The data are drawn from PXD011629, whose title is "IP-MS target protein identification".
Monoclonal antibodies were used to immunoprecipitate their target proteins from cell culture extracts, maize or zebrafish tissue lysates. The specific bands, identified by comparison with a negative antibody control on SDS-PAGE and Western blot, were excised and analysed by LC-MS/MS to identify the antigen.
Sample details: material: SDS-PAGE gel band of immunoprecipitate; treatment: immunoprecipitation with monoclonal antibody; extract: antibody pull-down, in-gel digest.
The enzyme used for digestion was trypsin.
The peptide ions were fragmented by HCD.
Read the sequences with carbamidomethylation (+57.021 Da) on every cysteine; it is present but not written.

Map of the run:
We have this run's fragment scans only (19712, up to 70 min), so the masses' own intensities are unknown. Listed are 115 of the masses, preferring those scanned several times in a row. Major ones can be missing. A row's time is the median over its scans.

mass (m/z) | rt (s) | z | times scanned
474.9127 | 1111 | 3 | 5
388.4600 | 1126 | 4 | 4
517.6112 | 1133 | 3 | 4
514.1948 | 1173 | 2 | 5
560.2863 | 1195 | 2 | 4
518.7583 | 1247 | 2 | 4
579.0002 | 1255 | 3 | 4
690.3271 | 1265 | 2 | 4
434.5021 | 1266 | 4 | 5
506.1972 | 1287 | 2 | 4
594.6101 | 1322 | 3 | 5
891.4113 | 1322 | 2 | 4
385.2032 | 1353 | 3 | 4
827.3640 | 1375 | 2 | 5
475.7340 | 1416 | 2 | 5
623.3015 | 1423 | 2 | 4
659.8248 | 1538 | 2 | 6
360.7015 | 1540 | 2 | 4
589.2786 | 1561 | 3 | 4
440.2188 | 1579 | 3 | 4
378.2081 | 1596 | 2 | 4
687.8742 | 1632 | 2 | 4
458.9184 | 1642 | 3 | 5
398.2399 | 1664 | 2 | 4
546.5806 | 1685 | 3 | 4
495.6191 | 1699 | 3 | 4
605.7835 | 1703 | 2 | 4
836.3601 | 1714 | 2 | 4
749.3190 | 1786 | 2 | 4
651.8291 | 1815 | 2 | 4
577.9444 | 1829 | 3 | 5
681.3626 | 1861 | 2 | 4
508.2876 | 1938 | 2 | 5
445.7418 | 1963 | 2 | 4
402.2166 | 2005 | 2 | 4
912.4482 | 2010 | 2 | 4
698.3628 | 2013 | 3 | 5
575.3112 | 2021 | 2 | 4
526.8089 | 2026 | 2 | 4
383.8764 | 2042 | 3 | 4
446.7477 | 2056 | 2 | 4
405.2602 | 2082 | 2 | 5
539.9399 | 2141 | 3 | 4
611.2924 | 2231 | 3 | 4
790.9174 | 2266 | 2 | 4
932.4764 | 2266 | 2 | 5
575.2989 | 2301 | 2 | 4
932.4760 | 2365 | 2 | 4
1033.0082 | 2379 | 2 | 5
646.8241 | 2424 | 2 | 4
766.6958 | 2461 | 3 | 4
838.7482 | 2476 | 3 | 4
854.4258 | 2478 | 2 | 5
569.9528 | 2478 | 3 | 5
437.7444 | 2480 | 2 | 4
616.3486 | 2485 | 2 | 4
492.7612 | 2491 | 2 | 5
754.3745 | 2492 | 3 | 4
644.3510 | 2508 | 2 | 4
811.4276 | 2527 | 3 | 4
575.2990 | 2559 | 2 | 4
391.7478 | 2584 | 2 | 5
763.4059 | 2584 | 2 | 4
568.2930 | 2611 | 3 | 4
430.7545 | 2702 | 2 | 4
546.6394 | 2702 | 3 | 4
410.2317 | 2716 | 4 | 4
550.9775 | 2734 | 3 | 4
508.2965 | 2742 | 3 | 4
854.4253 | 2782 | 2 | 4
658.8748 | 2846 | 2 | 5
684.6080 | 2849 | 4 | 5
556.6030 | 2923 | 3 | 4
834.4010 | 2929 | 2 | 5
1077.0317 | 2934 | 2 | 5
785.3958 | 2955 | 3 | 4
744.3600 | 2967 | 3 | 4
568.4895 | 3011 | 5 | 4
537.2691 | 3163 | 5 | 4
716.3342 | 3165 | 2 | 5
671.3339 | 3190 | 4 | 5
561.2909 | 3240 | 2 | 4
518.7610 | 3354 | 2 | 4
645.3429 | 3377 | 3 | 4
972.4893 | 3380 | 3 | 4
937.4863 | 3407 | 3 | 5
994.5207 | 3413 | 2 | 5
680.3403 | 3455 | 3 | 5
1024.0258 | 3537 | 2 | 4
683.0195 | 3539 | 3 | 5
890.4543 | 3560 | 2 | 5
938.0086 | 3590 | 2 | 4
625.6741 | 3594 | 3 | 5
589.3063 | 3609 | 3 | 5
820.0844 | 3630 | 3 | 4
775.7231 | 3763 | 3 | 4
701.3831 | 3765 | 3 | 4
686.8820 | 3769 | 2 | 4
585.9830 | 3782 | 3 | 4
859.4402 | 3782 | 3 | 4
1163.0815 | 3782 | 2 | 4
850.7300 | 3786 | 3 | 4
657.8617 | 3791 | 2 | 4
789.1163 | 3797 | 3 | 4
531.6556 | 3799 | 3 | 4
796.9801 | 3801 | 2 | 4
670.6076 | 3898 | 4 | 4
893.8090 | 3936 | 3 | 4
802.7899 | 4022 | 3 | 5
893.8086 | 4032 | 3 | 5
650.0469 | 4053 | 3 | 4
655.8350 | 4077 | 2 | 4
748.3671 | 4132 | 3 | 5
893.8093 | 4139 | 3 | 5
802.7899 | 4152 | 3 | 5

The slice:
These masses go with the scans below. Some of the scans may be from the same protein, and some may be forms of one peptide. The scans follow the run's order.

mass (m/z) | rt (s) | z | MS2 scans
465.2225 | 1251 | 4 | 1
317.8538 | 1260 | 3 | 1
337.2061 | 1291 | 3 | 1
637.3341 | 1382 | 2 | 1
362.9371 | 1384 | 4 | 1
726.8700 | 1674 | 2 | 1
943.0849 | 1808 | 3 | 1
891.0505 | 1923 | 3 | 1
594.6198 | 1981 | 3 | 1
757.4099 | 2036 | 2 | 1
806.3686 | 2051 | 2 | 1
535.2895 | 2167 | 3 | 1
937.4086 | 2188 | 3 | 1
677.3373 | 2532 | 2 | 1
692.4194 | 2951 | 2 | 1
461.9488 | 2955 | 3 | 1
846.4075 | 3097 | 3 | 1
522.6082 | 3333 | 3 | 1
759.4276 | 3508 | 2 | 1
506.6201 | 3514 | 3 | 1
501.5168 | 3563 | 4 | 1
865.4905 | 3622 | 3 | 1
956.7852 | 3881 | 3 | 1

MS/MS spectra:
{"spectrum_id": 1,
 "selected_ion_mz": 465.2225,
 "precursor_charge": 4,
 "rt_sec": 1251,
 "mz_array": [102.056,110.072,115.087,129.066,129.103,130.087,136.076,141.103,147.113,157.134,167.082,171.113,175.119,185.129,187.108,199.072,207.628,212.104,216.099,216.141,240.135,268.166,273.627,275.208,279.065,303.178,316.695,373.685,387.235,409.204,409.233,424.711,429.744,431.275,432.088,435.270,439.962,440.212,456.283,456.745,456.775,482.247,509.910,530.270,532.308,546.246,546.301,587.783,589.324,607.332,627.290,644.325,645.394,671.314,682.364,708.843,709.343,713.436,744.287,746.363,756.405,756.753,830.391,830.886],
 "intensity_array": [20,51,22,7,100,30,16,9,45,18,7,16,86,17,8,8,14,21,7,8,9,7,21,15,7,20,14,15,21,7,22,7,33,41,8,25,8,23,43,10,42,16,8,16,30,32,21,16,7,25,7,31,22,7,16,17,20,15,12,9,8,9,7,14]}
Fragment ions: y1 at 147.113; y3 at 431.275; y3^2 at 216.141; y4 at 546.301; y8^2 at 530.270; y9^2 at 587.783; y10^2 at 644.325; y11^2 at 708.843; y13^2 at 830.391; y14^4 at 439.962; y1-H2O at 129.103; y1-NH3 at 130.087; y3-NH3^2 at 207.628; a2 at 171.113; E immonium at 102.056; y11^2 13C at 709.343; y13^2 13C at 830.886
Leading candidate: TPNEEIDRQNDDQRK
Match probability: 99%
Source protein: Dedicator of cytokinesis protein 7 (DOCK7, Q96N67, Homo sapiens)

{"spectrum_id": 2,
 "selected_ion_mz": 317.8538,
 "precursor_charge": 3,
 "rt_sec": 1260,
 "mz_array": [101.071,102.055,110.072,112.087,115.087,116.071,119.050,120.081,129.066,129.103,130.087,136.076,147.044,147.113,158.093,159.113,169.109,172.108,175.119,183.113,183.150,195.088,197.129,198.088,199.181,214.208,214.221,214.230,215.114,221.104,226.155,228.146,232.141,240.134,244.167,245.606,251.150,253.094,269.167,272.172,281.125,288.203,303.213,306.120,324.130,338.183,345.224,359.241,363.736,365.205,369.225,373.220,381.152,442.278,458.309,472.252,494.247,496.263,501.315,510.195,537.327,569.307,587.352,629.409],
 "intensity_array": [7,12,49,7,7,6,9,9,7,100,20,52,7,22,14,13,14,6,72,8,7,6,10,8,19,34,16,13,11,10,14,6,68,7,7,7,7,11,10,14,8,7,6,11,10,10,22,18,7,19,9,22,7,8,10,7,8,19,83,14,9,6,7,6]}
Fragment ions: y1 at 175.119; y2 at 288.203; y3 at 359.241; y4 at 458.309; y5 at 587.352; b2 at 228.146; b3 at 365.205; b4 at 494.247; y1-NH3 at 158.093; E immonium at 102.055; H immonium at 110.072; R-NH3 immonium at 112.087
Leading candidate: RAHEVALR
Match probability: 99%
Source protein: Uncharacterized protein C15orf61 (C15orf61, A6NNL5, Homo sapiens)

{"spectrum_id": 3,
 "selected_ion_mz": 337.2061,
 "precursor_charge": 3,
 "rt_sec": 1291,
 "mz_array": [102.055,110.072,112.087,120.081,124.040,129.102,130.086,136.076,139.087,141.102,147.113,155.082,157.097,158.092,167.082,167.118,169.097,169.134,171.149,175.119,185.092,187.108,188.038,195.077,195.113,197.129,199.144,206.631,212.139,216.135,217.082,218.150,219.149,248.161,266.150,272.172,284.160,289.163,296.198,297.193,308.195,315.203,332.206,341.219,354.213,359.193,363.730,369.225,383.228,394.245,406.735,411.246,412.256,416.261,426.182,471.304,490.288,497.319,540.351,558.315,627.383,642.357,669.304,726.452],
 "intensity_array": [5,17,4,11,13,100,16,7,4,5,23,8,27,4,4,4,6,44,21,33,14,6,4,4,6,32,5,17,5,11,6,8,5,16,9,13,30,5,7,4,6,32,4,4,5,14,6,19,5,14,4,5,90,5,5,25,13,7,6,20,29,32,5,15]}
Fragment ions: y1 at 147.113; y2 at 218.150; y3 at 315.203; y4 at 412.256; y4^2 at 206.631; y5 at 540.351; y6 at 627.383; y7 at 726.452; y7^2 at 363.730; y9^3 at 308.195; b2 at 185.092; b3 at 284.160; b4 at 383.228; y1-H2O at 129.102; y1-NH3 at 130.086; y3-H2O at 297.193; y4-H2O at 394.245; b2-H2O at 167.082; b3-H2O at 266.150; a2 at 157.097; int PVV at 296.198
Leading candidate: SPVVSKPPAK
Match probability: 99%
Source protein: TATA element modulatory factor (TMF1, P82094, Homo sapiens)

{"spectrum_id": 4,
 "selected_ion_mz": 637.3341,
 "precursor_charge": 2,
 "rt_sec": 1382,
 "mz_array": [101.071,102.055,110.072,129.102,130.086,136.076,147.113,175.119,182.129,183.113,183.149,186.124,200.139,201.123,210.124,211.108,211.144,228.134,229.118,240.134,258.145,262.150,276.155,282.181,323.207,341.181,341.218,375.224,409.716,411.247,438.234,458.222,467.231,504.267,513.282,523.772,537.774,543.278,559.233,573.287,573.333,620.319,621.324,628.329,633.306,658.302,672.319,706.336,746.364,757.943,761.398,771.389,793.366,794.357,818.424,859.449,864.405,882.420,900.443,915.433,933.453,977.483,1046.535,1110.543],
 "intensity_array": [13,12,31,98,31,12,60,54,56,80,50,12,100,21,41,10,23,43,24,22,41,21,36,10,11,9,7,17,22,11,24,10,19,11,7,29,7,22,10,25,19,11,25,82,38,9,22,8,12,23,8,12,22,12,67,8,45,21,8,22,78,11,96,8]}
Fragment ions: y1 at 147.113; y2 at 276.155; y3 at 375.224; y4 at 504.267; y5 at 633.306; y6 at 761.398; y7 at 818.424; y7^2 at 409.716; y8 at 933.453; y8^2 at 467.231; y9 at 1046.535; y9^2 at 523.772; b2 at 228.134; b3 at 341.218; y1-H2O at 129.102; y1-NH3 at 130.086; y2-H2O at 258.145; y8-H2O at 915.433; y8-H2O^2 at 458.222; b2-H2O at 210.124; b2-NH3 at 211.108; b3-H2O at 323.207; b4-H2O at 438.234; b8-NH3 at 882.420; a1 at 101.071; a2 at 200.139; p-H2O^2 at 628.329; int GK at 186.124; int LD-CO at 201.123; int LD at 229.118; E immonium at 102.055
Leading candidate: QVLDGKEEVEK
Match probability: 99%
Source protein: TATA element modulatory factor (TMF1, P82094, Homo sapiens)

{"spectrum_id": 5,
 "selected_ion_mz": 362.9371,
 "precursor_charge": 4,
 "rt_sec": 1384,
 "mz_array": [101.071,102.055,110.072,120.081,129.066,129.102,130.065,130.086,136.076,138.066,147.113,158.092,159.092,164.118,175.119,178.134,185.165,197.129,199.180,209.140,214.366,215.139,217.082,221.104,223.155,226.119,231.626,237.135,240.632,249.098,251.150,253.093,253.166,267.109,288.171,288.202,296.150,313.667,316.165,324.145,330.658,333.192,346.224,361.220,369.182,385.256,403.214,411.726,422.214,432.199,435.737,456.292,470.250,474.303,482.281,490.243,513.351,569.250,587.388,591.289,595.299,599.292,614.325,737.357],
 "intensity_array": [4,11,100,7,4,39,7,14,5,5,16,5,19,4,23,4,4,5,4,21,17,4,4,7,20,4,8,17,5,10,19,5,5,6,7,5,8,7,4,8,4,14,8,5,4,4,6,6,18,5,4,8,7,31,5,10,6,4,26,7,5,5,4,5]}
Fragment ions: y1 at 147.113; y2 at 333.192; y3 at 470.250; y4 at 599.292; b2 at 237.135; b4^2 at 240.632; b6 at 737.357; b6^2 at 369.182; b8^2 at 490.243; y1-H2O at 129.102; y1-NH3 at 130.086; y2-NH3 at 316.165; b4-H2O^2 at 231.626; b5-H2O at 591.289; b5-H2O^2 at 296.150; a2 at 209.140; Q immonium at 101.071; E immonium at 102.055; H immonium at 110.072; W immonium at 159.092
Leading candidate: HVKDEQIEHWK
Match probability: 99%
Source protein: Lysine-specific histone demethylase 1A (KDM1A, O60341, Homo sapiens)

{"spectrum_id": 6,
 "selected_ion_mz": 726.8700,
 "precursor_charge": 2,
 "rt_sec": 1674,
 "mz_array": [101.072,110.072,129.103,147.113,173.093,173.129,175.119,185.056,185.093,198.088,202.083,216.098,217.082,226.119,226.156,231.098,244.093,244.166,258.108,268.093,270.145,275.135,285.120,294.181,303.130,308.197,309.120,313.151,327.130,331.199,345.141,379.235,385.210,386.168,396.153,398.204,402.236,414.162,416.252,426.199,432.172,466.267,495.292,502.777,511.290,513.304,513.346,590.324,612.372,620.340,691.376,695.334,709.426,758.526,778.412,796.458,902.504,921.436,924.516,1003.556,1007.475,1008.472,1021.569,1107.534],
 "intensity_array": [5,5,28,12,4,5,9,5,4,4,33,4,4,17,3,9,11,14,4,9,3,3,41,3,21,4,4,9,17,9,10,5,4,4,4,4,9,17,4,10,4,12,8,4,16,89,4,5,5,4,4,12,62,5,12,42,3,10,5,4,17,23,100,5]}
Fragment ions: y1 at 147.113; y2 at 244.166; y3 at 331.199; y4 at 402.236; y6 at 612.372; y7 at 709.426; y8 at 796.458; y9 at 924.516; y10 at 1021.569; y10^2 at 511.290; b2 at 202.083; b3 at 303.130; b4 at 432.172; y1-H2O at 129.103; y2-H2O at 226.156; y4-NH3 at 385.210; y10-H2O at 1003.556; y10-NH3^2 at 502.777; b2-NH3 at 185.056; b3-H2O at 285.120; b4-H2O at 414.162; a3 at 275.135; int SP at 185.093; int NT-H2O at 198.088; int NT at 216.098; int PQ at 226.119; int TE at 231.098; int PPI at 308.197; int PQS at 313.151; int PPIA at 379.235; int PPIAS at 466.267; int PQSPPI at 620.340; Q immonium at 101.072
Leading candidate: SNTEPQSPPIASPK
Match probability: 99%
Source protein: TATA element modulatory factor (TMF1, P82094, Homo sapiens)
Probably mixed in: GDATVSYEDPPTAK (2+, m/z 725.84): b3 at 244.093; b4 at 345.141; y4 at 416.252; y5 at 513.304; y9 at 1007.475

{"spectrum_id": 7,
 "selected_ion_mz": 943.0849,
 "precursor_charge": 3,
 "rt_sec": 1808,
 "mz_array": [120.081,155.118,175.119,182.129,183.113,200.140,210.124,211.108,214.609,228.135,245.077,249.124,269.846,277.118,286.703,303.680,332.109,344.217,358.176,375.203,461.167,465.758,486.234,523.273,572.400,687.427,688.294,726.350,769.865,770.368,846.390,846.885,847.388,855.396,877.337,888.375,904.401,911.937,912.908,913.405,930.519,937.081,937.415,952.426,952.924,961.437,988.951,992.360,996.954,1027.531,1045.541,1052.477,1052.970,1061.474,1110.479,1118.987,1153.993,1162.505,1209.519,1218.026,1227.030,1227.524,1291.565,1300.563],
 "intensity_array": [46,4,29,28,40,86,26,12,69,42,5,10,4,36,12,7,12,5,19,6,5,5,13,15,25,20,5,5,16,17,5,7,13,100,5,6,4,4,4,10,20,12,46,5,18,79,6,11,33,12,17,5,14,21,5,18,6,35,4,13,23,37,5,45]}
Fragment ions: y1 at 175.119; y4 at 572.400; y4^2 at 286.703; y5 at 687.427; y5^2 at 344.217; y7 at 930.519; y7^2 at 465.758; y8 at 1045.541; y8^2 at 523.273; y11^2 at 726.350; y12^2 at 769.865; y14^2 at 855.396; y15^2 at 912.908; y16^2 at 961.437; y17^2 at 996.954; y18^2 at 1061.474; y19^2 at 1118.987; y20^2 at 1162.505; y21^2 at 1227.030; y22^2 at 1300.563; b2 at 228.135; b3 at 375.203; y8-H2O at 1027.531; y14-H2O^2 at 846.390; y14-NH3^2 at 846.885; y15-NH3^2 at 904.401; y16-H2O^2 at 952.426; y16-NH3^2 at 952.924; y18-H2O^2 at 1052.477; y18-NH3^2 at 1052.970; y19-NH3^2 at 1110.479; y20-NH3^2 at 1153.993; y21-H2O^2 at 1218.026; y22-H2O^2 at 1291.565; b2-H2O at 210.124; b2-NH3 at 211.108; b3-NH3 at 358.176; b4-H2O at 486.234; b6-H2O at 688.294; b8-H2O at 888.375; a2 at 200.140; p-H2O^3 at 937.081; p-NH3^3 at 937.415; int DE at 245.077; int FE-CO at 249.124; int FE at 277.118; int ESD at 332.109; F immonium at 120.081; y12^2 13C at 770.368; y14-NH3^2 13C at 847.388; y21^2 13C at 1227.524
Leading candidate: QVFESDEAPDGNSYQDDQDDLKRR
Match probability: 99%
Source protein: Dedicator of cytokinesis protein 7 (DOCK7, Q96N67, Homo sapiens)

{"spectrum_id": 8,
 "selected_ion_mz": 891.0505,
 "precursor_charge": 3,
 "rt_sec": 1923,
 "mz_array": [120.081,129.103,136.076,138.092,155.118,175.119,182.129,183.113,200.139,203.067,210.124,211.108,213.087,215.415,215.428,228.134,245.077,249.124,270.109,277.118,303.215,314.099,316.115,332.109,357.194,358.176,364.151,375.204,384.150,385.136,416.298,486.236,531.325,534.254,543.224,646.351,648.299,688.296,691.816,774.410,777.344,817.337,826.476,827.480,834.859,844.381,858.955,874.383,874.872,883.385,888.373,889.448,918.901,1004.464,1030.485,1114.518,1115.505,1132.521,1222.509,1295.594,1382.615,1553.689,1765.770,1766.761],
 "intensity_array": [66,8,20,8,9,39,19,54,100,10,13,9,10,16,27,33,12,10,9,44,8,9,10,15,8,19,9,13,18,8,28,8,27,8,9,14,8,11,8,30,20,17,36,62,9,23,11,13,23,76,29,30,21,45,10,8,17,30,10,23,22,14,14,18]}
Compared with scan 7, the neutral mass is about 156.10 Da lighter. Recurring here: that scan's b2, b3 and y1. Shifted by that mass, divided by the ion's charge: scan 7's y4 to 416.298 (y3 here), y5 to 531.325 (y4 here), y7 to 774.410 (y6 here), y11^2 to 648.299 (y10^2 here), y12^2 to 691.816 (y11^2 here).
Fragment ions: y1 at 175.119; y2 at 303.215; y3 at 416.298; y4 at 531.325; y5 at 646.351; y6 at 774.410; y8 at 1004.464; y9 at 1132.521; y10 at 1295.594; y10^2 at 648.299; y11 at 1382.615; y11^2 at 691.816; y13 at 1553.689; y13^2 at 777.344; y14^2 at 834.859; y15 at 1765.770; y15^2 at 883.385; y16^2 at 918.901; y21^2 at 1222.509; b2 at 228.134; b3 at 375.204; y9-H2O at 1114.518; y9-NH3 at 1115.505; y15-H2O^2 at 874.383; y15-NH3^2 at 874.872; b2-H2O at 210.124; b2-NH3 at 211.108; b3-H2O at 357.194; b3-NH3 at 358.176; b4-H2O at 486.236; b6-H2O at 688.296; b7-H2O at 817.337; b8-H2O at 888.373; a2 at 200.139; int SD at 203.067; int PD at 213.087; int DE at 245.077; int FE-CO at 249.124; int PDG at 270.109; int FE at 277.118; int ESD-H2O at 314.099; int DEA at 316.115; int ESD at 332.109; int FES at 364.151; int PDGN at 384.150; F immonium at 120.081; Y immonium at 136.076; y15 13C at 1766.761
Leading candidate: QVFESDEAPDGNSYQDDQDDLKR
Match probability: 99%
Source protein: Dedicator of cytokinesis protein 7 (DOCK7, Q96N67, Homo sapiens)

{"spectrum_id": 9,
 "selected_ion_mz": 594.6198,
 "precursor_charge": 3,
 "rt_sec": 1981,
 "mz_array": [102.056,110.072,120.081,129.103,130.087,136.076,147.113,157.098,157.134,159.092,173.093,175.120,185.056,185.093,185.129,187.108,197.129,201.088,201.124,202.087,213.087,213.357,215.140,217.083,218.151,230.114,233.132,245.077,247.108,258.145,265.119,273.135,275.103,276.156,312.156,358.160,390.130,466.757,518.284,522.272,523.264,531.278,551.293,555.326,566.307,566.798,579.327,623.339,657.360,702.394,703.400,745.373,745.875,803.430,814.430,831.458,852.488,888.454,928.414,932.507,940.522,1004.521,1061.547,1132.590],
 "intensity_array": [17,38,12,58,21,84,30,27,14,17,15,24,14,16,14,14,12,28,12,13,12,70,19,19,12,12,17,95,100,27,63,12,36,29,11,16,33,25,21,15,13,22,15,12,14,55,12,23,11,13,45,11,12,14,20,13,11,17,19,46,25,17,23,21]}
Fragment ions: y1 at 147.113; y2 at 276.156; y4 at 518.284; y6 at 703.400; y7 at 831.458; y8 at 932.507; y8^2 at 466.757; y9 at 1061.547; y9^2 at 531.278; y10 at 1132.590; y10^2 at 566.798; y11^2 at 623.339; y13^2 at 745.373; y1-H2O at 129.103; y1-NH3 at 130.087; y2-H2O at 258.145; y7-NH3 at 814.430; y9-H2O^2 at 522.272; b2-H2O at 275.103; b3-H2O at 390.130; a1 at 102.056; a2 at 265.119; int LA-CO at 157.134; int AE-CO at 173.093; int LA at 185.129; int AE at 201.088; int DE-CO at 217.083; int TQ at 230.114; int DE at 245.077; int DEL at 358.160; Y immonium at 136.076; y13^2 13C at 745.875
Leading candidate: EYDELAETQGKLEEK
Match probability: 99%
Source protein: Lysine-specific histone demethylase 1A (KDM1A, O60341, Homo sapiens)

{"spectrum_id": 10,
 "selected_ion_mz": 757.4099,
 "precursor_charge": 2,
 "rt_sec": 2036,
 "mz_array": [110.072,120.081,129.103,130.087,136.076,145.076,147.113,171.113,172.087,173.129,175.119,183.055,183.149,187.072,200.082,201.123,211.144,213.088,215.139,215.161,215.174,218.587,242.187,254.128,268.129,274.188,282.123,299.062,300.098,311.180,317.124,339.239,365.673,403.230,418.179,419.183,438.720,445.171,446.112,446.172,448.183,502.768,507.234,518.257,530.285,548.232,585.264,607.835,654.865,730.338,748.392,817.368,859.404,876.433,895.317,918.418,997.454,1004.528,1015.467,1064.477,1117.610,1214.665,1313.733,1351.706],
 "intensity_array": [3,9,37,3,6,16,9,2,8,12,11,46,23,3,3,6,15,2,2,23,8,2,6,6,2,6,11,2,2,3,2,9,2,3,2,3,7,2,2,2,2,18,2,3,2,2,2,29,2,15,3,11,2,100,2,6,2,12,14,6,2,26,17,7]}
Fragment ions: none made
Leading candidate: unassigned

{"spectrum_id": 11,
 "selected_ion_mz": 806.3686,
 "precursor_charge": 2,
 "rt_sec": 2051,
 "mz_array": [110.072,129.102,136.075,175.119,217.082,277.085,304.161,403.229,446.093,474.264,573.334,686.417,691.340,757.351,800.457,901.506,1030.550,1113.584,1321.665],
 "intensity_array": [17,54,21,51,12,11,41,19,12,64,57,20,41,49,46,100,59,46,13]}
Fragment ions: y1 at 175.119; y2 at 304.161; y3 at 403.229; y4 at 474.264; y5 at 573.334; y6 at 686.417; y7 at 800.457; y8 at 901.506; y9 at 1030.550; y10-CH4SO at 1113.584; int SE at 217.082; int EM[+15.9949] at 277.085
Leading candidate: MSSEM[+15.9949]ETNIVAVER
Match probability: 70%
Competing matches: M[+15.9949]SSEMETNIVAVER (25%)
These differ only in where the modification sits.
Source protein: Multidrug resistance-associated protein 1 (ABCC1, P33527, Homo sapiens)

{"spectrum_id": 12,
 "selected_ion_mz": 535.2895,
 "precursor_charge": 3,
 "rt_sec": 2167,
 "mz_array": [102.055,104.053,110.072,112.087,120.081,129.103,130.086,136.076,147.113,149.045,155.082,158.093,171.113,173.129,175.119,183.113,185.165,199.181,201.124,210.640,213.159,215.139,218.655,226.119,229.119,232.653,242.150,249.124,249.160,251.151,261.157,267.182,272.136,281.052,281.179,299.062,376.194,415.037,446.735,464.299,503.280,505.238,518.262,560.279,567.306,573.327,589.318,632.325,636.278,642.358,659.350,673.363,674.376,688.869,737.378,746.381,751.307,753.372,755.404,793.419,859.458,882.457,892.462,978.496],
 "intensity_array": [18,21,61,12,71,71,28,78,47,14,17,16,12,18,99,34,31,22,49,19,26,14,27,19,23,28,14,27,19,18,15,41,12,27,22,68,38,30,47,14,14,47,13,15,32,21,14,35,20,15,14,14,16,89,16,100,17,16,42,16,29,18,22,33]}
Fragment ions: none made
Leading candidate: no confident match

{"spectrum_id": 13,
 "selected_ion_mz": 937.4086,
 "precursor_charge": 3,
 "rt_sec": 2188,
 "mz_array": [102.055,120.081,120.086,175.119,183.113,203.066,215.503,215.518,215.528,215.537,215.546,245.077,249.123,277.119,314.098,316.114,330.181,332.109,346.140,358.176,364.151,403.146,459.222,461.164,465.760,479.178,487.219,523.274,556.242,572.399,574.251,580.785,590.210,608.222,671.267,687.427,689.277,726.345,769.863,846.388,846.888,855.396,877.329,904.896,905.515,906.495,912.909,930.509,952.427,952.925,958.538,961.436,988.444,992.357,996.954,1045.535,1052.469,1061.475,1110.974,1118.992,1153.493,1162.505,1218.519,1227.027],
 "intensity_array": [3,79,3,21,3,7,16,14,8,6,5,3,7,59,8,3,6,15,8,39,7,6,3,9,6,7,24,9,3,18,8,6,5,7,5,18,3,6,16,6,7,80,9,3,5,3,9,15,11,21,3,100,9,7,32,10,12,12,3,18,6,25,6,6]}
Compared with scan 7, this peptide measures about 17.03 Da lighter. The peaks in common include that scan's y14^2, y15^2, y16^2, y17^2, y18^2, y19^2, y20^2 and y21^2. Shifted by that mass: scan 7's b3 to 358.176.
Fragment ions: y1 at 175.119; y4 at 572.399; y5 at 687.427; y7 at 930.509; y7^2 at 465.760; y8 at 1045.535; y8^2 at 523.274; y9^2 at 580.785; y11^2 at 726.345; y12^2 at 769.863; y14^2 at 855.396; y15^2 at 912.909; y16^2 at 961.436; y17^2 at 996.954; y18^2 at 1061.475; y19^2 at 1118.992; y20^2 at 1162.505; y21^2 at 1227.027; b3 at 358.176; b4 at 487.219; b5 at 574.251; b6 at 689.277; y14-H2O^2 at 846.388; y14-NH3^2 at 846.888; y16-H2O^2 at 952.427; y16-NH3^2 at 952.925; y17-NH3^2 at 988.444; y18-H2O^2 at 1052.469; y20-H2O^2 at 1153.493; y21-NH3^2 at 1218.519; b5-H2O at 556.242; b6-H2O at 671.267; a2 at 183.113; a3 at 330.181; a4 at 459.222; int SD at 203.066; int DE at 245.077; int FE-CO at 249.123; int FE at 277.119; int ESD-H2O at 314.098; int DEA at 316.114; int ESD at 332.109; int FES-H2O at 346.140; int FES at 364.151; int SDEA at 403.146; int FESD at 479.178; E immonium at 102.055; F immonium at 120.081
Leading candidate: [-17.0265]-QVFESDEAPDGNSYQDDQDDLKRR
Match probability: 99%
Source protein: Dedicator of cytokinesis protein 7 (DOCK7, Q96N67, Homo sapiens)

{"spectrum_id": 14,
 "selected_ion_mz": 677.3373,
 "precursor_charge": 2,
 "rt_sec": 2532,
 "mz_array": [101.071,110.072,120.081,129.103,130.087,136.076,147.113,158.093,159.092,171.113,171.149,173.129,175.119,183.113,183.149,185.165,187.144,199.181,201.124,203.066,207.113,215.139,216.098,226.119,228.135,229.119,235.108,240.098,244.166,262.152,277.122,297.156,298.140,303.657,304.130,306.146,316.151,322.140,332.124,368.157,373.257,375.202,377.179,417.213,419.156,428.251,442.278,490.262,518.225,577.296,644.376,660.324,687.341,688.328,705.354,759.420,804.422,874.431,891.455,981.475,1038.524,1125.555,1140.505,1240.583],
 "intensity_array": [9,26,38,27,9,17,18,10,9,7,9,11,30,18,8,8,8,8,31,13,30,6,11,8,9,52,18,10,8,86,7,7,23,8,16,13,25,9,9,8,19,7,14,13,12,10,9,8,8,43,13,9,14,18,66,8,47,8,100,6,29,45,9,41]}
Fragment ions: y1 at 175.119; y2 at 262.152; y3 at 377.179; y4 at 490.262; y5 at 577.296; y6 at 705.354; y7 at 804.422; y8 at 891.455; y9 at 1038.524; y10 at 1125.555; y11 at 1240.583; b2 at 229.119; b3 at 316.151; y1-NH3 at 158.093; y6-H2O at 687.341; y6-NH3 at 688.328; y8-NH3 at 874.431; b3-H2O at 298.140; a2 at 201.124; int DS at 203.066; int SF-CO at 207.113; int QS at 216.098; int VQ at 228.135; int SF at 235.108; int SFS-H2O at 304.130; int SFS at 322.140; int VQSL at 428.251; Q immonium at 101.071; F immonium at 120.081
Leading candidate: IDSFSVQSLDSR
Match probability: 99%
Source protein: TATA element modulatory factor (TMF1, P82094, Homo sapiens)

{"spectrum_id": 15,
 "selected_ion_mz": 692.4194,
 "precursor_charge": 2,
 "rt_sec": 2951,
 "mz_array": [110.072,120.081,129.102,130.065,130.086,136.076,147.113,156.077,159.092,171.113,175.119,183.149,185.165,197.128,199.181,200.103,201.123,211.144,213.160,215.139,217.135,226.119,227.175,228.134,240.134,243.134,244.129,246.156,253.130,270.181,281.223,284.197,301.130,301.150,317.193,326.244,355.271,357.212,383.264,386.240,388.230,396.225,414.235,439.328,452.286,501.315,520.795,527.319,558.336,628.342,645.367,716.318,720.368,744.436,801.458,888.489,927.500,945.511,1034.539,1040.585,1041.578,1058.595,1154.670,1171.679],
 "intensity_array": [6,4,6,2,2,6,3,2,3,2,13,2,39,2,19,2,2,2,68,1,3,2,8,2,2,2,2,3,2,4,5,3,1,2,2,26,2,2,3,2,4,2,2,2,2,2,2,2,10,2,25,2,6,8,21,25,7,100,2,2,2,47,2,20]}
Fragment ions: y1 at 175.119; y2 at 246.156; y3 at 317.193; y4 at 388.230; y5 at 501.315; y6 at 558.336; y7 at 645.367; y8 at 744.436; y9 at 801.458; y10 at 888.489; y11 at 945.511; y12 at 1058.595; y13 at 1171.679; b2 at 213.160; b3 at 326.244; b4 at 439.328; y7-NH3 at 628.342; y11-H2O at 927.500; y12-H2O at 1040.585; y12-NH3 at 1041.578; y12-H2O^2 at 520.795; a2 at 185.165; int IG at 171.113; int II-CO at 199.181; int SGV-H2O at 226.119; int II at 227.175; int SGV at 244.129; int IIG at 284.197; int GSGV at 301.150; int VSGL at 357.212
Leading candidate: VIIIGSGVSGLAAAR
Match probability: 99%
Source protein: Lysine-specific histone demethylase 1A (KDM1A, O60341, Homo sapiens)

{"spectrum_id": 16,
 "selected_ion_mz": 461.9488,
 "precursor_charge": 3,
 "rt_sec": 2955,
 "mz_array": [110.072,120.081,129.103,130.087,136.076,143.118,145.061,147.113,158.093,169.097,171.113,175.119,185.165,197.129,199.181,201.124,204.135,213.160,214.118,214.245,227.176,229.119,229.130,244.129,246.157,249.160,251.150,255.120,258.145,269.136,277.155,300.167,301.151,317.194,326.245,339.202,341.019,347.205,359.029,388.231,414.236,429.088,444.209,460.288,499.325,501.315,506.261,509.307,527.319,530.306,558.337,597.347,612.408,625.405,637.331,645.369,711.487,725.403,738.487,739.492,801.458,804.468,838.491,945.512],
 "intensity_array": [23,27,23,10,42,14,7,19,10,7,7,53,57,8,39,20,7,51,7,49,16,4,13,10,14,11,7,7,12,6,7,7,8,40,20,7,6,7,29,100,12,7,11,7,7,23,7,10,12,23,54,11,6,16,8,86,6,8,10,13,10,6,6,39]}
Same neutral mass as scan 15, at another charge and at about the same time. Shared peaks include that scan's y2, y3, y4, y5, y6, y7, y9 and y11.
Fragment ions: y1 at 175.119; y2 at 246.157; y3 at 317.194; y4 at 388.231; y5 at 501.315; y6 at 558.337; y7 at 645.369; y9 at 801.458; y11 at 945.512; b2 at 213.160; b3 at 326.245; y1-NH3 at 158.093; y2-NH3 at 229.130; y3-NH3 at 300.167; a2 at 185.165; int IG-CO at 143.118; int GS at 145.061; int IG at 171.113; int II-CO at 199.181; int AAA at 214.118; int II at 227.176; int IGS at 258.145; int GSGV at 301.151
Leading candidate: VIIIGSGVSGLAAAR
Match probability: 99%
Source protein: Lysine-specific histone demethylase 1A (KDM1A, O60341, Homo sapiens)
Probably mixed in: KDVYVQLYLQHLTAR (4+, m/z 462.51): b2 at 244.129; y3 at 347.205; y4 at 460.288; b4 at 506.261; y5 at 597.347; y6 at 725.403; y7 at 838.491

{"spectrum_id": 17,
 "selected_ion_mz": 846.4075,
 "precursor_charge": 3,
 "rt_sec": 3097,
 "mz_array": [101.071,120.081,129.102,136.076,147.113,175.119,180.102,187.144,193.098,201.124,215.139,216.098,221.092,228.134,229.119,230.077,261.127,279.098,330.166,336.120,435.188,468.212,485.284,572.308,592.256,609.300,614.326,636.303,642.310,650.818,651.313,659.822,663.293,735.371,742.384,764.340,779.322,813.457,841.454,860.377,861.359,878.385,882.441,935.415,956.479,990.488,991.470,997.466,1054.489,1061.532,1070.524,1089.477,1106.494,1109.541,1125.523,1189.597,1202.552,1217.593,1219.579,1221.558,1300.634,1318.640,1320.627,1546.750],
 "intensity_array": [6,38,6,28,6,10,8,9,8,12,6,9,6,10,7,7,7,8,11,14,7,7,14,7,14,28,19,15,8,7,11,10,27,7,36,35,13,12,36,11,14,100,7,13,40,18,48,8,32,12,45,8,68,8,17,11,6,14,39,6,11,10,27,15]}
Fragment ions: none made
Leading candidate: no confident match
Part of the spectrum fits: IM[+15.9949]QSSSEVGYDAMAGDFVNM[+15.9949]VEK (3+, m/z 847.37): y1 at 147.113; b2 at 261.127; y5 at 636.303; y6 at 735.371; b7 at 779.322; y7 at 882.441; b9 at 935.415; y8 at 997.466; y9 at 1054.489; y10 at 1125.523

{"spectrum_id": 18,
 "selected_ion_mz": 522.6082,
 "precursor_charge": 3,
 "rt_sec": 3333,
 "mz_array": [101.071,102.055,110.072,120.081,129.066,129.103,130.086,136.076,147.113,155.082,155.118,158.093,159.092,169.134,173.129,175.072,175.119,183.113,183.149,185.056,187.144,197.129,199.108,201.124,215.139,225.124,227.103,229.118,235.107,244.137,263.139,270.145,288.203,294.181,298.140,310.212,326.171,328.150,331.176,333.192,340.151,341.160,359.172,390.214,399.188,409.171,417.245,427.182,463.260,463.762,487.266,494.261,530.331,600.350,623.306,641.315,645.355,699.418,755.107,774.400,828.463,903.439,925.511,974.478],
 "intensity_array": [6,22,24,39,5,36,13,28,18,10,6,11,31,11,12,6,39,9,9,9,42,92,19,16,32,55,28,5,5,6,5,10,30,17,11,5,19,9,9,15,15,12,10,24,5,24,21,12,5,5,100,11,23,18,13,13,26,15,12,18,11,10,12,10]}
Fragment ions: y1 at 175.119; y2 at 288.203; y3 at 417.245; y4 at 530.331; y5 at 645.355; y6 at 774.400; y7 at 903.439; y8 at 974.478; b2 at 215.139; y1-NH3 at 158.093; b2-H2O at 197.129; b3-H2O at 310.212; a2 at 187.144; E immonium at 102.055; Y immonium at 136.076
Leading candidate: TILTYAEEDLELR
Match probability: 99%
Source protein: Dedicator of cytokinesis protein 7 (DOCK7, Q96N67, Homo sapiens)

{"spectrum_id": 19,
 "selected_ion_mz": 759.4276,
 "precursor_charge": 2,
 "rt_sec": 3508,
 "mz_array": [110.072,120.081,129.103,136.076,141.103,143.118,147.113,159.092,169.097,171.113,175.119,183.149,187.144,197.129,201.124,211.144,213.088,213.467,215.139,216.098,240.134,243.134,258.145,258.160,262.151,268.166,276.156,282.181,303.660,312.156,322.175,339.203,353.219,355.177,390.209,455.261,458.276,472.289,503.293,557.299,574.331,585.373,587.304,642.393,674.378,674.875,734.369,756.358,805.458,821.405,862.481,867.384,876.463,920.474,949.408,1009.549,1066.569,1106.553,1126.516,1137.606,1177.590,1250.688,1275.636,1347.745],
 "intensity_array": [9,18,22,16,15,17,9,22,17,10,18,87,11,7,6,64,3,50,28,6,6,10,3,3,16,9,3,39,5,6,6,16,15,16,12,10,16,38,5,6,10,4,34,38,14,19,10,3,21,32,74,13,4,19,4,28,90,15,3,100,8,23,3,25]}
Fragment ions: y1 at 175.119; y2 at 262.151; y4 at 472.289; y5 at 585.373; y6 at 642.393; y7 at 805.458; y8 at 862.481; y9 at 1009.549; y10 at 1066.569; y11 at 1137.606; y12 at 1250.688; y13 at 1347.745; y13^2 at 674.378; b2 at 171.113; b3 at 268.166; b9 at 876.463; y4-NH3 at 455.261; a2 at 143.118; int PL-CO at 183.149; int VP at 197.129; int IS at 201.124; int PL at 211.144; int PLA at 282.181; int PLAG at 339.203; F immonium at 120.081; Y immonium at 136.076; y13^2 13C at 674.875
Leading candidate: AVPLAGFGYGLPISR
Match probability: 99%
Source protein: [Pyruvate dehydrogenase (acetyl-transferring)] kinase isozyme 1, mitochondrial (PDK1, Q15118, Homo sapiens)

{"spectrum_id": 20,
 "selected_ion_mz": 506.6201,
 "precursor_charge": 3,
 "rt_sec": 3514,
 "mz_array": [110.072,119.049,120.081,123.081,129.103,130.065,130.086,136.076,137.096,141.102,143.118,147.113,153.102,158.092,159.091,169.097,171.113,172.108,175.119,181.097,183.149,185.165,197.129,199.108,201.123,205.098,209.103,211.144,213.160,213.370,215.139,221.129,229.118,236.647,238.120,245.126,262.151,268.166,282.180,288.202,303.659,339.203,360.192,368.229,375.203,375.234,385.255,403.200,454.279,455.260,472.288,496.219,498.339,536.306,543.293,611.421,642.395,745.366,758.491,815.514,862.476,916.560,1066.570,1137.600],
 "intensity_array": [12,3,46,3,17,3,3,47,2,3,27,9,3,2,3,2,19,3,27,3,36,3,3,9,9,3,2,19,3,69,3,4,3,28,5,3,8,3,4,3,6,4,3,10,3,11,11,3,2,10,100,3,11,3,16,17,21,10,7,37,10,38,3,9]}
The same neutral mass as scan 19, at another charge and at about the same time. Recurring here: that scan's b3, y1, y2, y4, y6, y8, y10 and y11.
Fragment ions: y1 at 175.119; y2 at 262.151; y3 at 375.234; y4 at 472.288; y4^2 at 236.647; y6 at 642.395; y8 at 862.476; y10 at 1066.570; y11 at 1137.600; b2 at 171.113; b3 at 268.166; y1-NH3 at 158.092; y2-NH3 at 245.126; y4-H2O at 454.279; y4-NH3 at 455.260; b2-H2O at 153.102; a2 at 143.118; int PL-CO at 183.149; int VP at 197.129; int IS at 201.123; int GF at 205.098; int PL at 211.144; int PLA at 282.180; int PLAG at 339.203; int PLAGFG at 543.293; F immonium at 120.081; Y immonium at 136.076
Leading candidate: AVPLAGFGYGLPISR
Match probability: 99%
Source protein: [Pyruvate dehydrogenase (acetyl-transferring)] kinase isozyme 1, mitochondrial (PDK1, Q15118, Homo sapiens)

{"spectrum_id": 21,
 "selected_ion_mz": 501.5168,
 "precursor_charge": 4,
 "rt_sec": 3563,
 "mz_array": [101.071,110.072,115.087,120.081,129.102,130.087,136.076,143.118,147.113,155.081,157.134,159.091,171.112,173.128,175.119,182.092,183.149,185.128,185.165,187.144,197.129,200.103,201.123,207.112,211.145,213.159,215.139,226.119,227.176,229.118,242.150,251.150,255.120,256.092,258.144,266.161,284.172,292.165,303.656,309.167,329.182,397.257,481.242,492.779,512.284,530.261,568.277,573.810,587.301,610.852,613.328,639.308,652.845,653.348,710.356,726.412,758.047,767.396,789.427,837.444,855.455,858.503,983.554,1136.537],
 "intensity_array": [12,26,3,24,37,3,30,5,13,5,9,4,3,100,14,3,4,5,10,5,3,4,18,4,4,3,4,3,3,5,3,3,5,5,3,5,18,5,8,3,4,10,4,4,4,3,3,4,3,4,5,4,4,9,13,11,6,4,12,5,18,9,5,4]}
Fragment ions: y1 at 147.113; y2 at 284.172; y3 at 397.257; y4 at 512.284; y5 at 613.328; y6 at 726.412; y7 at 855.455; y8 at 983.554; y9^2 at 573.810; y11^2 at 652.845; y12^2 at 710.356; b2 at 201.123; b3 at 329.182; y1-H2O at 129.102; y1-NH3 at 130.087; y2-H2O at 266.161; y7-H2O at 837.444; a2 at 173.128; int AL-CO at 157.134; int AL at 185.128; int LT-CO at 187.144; int LT-H2O at 197.129; int QA at 200.103; int LT at 215.139; int LD at 229.118; int IQ at 242.150; int LH at 251.150; int KE at 258.144; int YK at 292.165; Q immonium at 101.071; H immonium at 110.072; Y immonium at 136.076
Leading candidate: SIQAALDSAYKELTDLHK
Match probability: 99%
Source protein: TATA element modulatory factor (TMF1, P82094, Homo sapiens)

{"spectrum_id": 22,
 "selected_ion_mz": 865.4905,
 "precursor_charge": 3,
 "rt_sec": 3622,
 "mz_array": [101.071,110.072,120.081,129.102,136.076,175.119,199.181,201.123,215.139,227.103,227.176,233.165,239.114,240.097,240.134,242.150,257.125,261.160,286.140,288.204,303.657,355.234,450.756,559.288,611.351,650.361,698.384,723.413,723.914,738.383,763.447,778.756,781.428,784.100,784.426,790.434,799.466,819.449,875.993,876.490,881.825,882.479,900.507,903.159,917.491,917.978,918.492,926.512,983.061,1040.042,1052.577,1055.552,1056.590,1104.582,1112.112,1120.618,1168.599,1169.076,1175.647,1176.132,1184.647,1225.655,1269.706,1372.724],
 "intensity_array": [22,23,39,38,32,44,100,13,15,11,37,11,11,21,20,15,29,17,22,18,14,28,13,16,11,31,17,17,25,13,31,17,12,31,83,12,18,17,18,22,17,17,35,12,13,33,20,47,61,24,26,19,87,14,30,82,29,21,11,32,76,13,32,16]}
Fragment ions: y1 at 175.119; y2 at 288.204; y5 at 650.361; y6 at 763.447; y7 at 900.507; y7^2 at 450.756; y10 at 1269.706; y13^2 at 819.449; y14^2 at 875.993; y15^2 at 926.512; y16^2 at 983.061; y17^2 at 1056.590; y18^2 at 1120.618; y19^2 at 1184.647; b2 at 227.176; b3 at 355.234; y18-NH3^2 at 1112.112; y19-H2O^2 at 1175.647; y19-NH3^2 at 1176.132; a2 at 199.181; int LT at 215.139; int FL-CO at 233.165; int IQ at 242.150; int QQ at 257.125; int FL at 261.160; Q immonium at 101.071; H immonium at 110.072; F immonium at 120.081; y14^2 13C at 876.490
Leading candidate: LIQQFLTLRPDQQLHIFNTLR
Match probability: 99%
Source protein: Phosphatidate cytidylyltransferase 2 (CDS2, O95674, Homo sapiens)

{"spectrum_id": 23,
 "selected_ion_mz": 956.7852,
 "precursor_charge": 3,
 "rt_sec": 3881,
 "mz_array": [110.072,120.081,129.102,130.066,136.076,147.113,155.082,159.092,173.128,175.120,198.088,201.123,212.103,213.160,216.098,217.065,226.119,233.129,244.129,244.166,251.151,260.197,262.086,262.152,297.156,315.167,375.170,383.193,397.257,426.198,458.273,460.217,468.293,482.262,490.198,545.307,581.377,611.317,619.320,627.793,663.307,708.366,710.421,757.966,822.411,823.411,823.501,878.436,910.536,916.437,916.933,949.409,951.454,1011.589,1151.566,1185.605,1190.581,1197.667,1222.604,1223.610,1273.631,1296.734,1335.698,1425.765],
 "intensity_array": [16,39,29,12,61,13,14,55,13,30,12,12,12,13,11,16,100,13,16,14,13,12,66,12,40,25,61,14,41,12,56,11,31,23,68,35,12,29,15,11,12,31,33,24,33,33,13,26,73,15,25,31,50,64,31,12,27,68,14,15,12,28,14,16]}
Fragment ions: y1 at 147.113; y2 at 260.197; y3 at 397.257; y4 at 468.293; y5 at 581.377; y6 at 710.421; y7 at 823.501; y8 at 910.536; y9 at 1011.589; y10 at 1197.667; y11 at 1296.734; y12 at 1425.765; b2 at 262.086; b3 at 375.170; b4 at 490.198; b8 at 949.409; y1-H2O at 129.102; b2-CH4SO at 198.088; b4-CH4SO at 426.198; int SL-CO at 173.128; int SL at 201.123; int SQ at 216.098; int HL at 251.151; int PFSQ at 460.217; H immonium at 110.072; F immonium at 120.081; Y immonium at 136.076; W immonium at 159.092
Leading candidate: M[+15.9949]NLDPFSQYSDEEVWTSLELAHLK
Match probability: 99%
Source protein: Multidrug resistance-associated protein 1 (ABCC1, P33527, Homo sapiens)

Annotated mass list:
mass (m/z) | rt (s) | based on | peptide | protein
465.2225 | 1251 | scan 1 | TPNEEIDRQNDDQRK | DOCK7
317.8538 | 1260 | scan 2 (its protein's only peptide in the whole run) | RAHEVALR | C15orf61 (rests on one peptide)
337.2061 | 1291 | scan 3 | SPVVSKPPAK | TMF1
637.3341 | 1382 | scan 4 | QVLDGKEEVEK | TMF1
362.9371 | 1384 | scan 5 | HVKDEQIEHWK | KDM1A
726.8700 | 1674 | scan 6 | SNTEPQSPPIASPK | TMF1
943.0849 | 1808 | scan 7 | QVFESDEAPDGNSYQDDQDDLKRR | DOCK7
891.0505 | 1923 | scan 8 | QVFESDEAPDGNSYQDDQDDLKR | DOCK7
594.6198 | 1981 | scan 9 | EYDELAETQGKLEEK | KDM1A
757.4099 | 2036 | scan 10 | unassigned | -
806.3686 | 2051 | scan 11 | MSSEM[+15.9949]ETNIVAVER (site uncertain) | ABCC1
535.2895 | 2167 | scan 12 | unassigned | -
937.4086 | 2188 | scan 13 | [-17.0265]-QVFESDEAPDGNSYQDDQDDLKRR | DOCK7
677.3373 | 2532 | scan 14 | IDSFSVQSLDSR | TMF1
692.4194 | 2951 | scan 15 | VIIIGSGVSGLAAAR | KDM1A
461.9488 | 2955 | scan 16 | VIIIGSGVSGLAAAR | KDM1A
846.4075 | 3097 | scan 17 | unassigned | -
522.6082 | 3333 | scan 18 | TILTYAEEDLELR | DOCK7
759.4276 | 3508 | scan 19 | AVPLAGFGYGLPISR | PDK1
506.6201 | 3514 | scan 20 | AVPLAGFGYGLPISR | PDK1
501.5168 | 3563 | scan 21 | SIQAALDSAYKELTDLHK | TMF1
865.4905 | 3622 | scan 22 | LIQQFLTLRPDQQLHIFNTLR | CDS2
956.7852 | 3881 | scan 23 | M[+15.9949]NLDPFSQYSDEEVWTSLELAHLK | ABCC1

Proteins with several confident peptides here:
- Scans 1, 7, 8, 13 and 18: 4 peptides of Dedicator of cytokinesis protein 7 (DOCK7, Q96N67, Homo sapiens). These scans cover residues 156-179, 214-228 and 1622-1634 of its 2140 residues.
- Scans 3, 4, 6, 14 and 21: 5 peptides of TATA element modulatory factor (TMF1, P82094, Homo sapiens). These scans cover residues 66-79, 112-121, 326-337, 609-619 and 655-672 of its 1093 residues.
- Scans 5, 9, 15 and 16: 3 peptides of Lysine-specific histone demethylase 1A (KDM1A, O60341, Homo sapiens). These scans cover residues 281-295, 422-432 and 493-507 of its 852 residues.
- Scans 11 and 23: 2 peptides of Multidrug resistance-associated protein 1 (ABCC1, P33527, Homo sapiens). These scans cover residues 1250-1263 and 1386-1409 of its 1531 residues.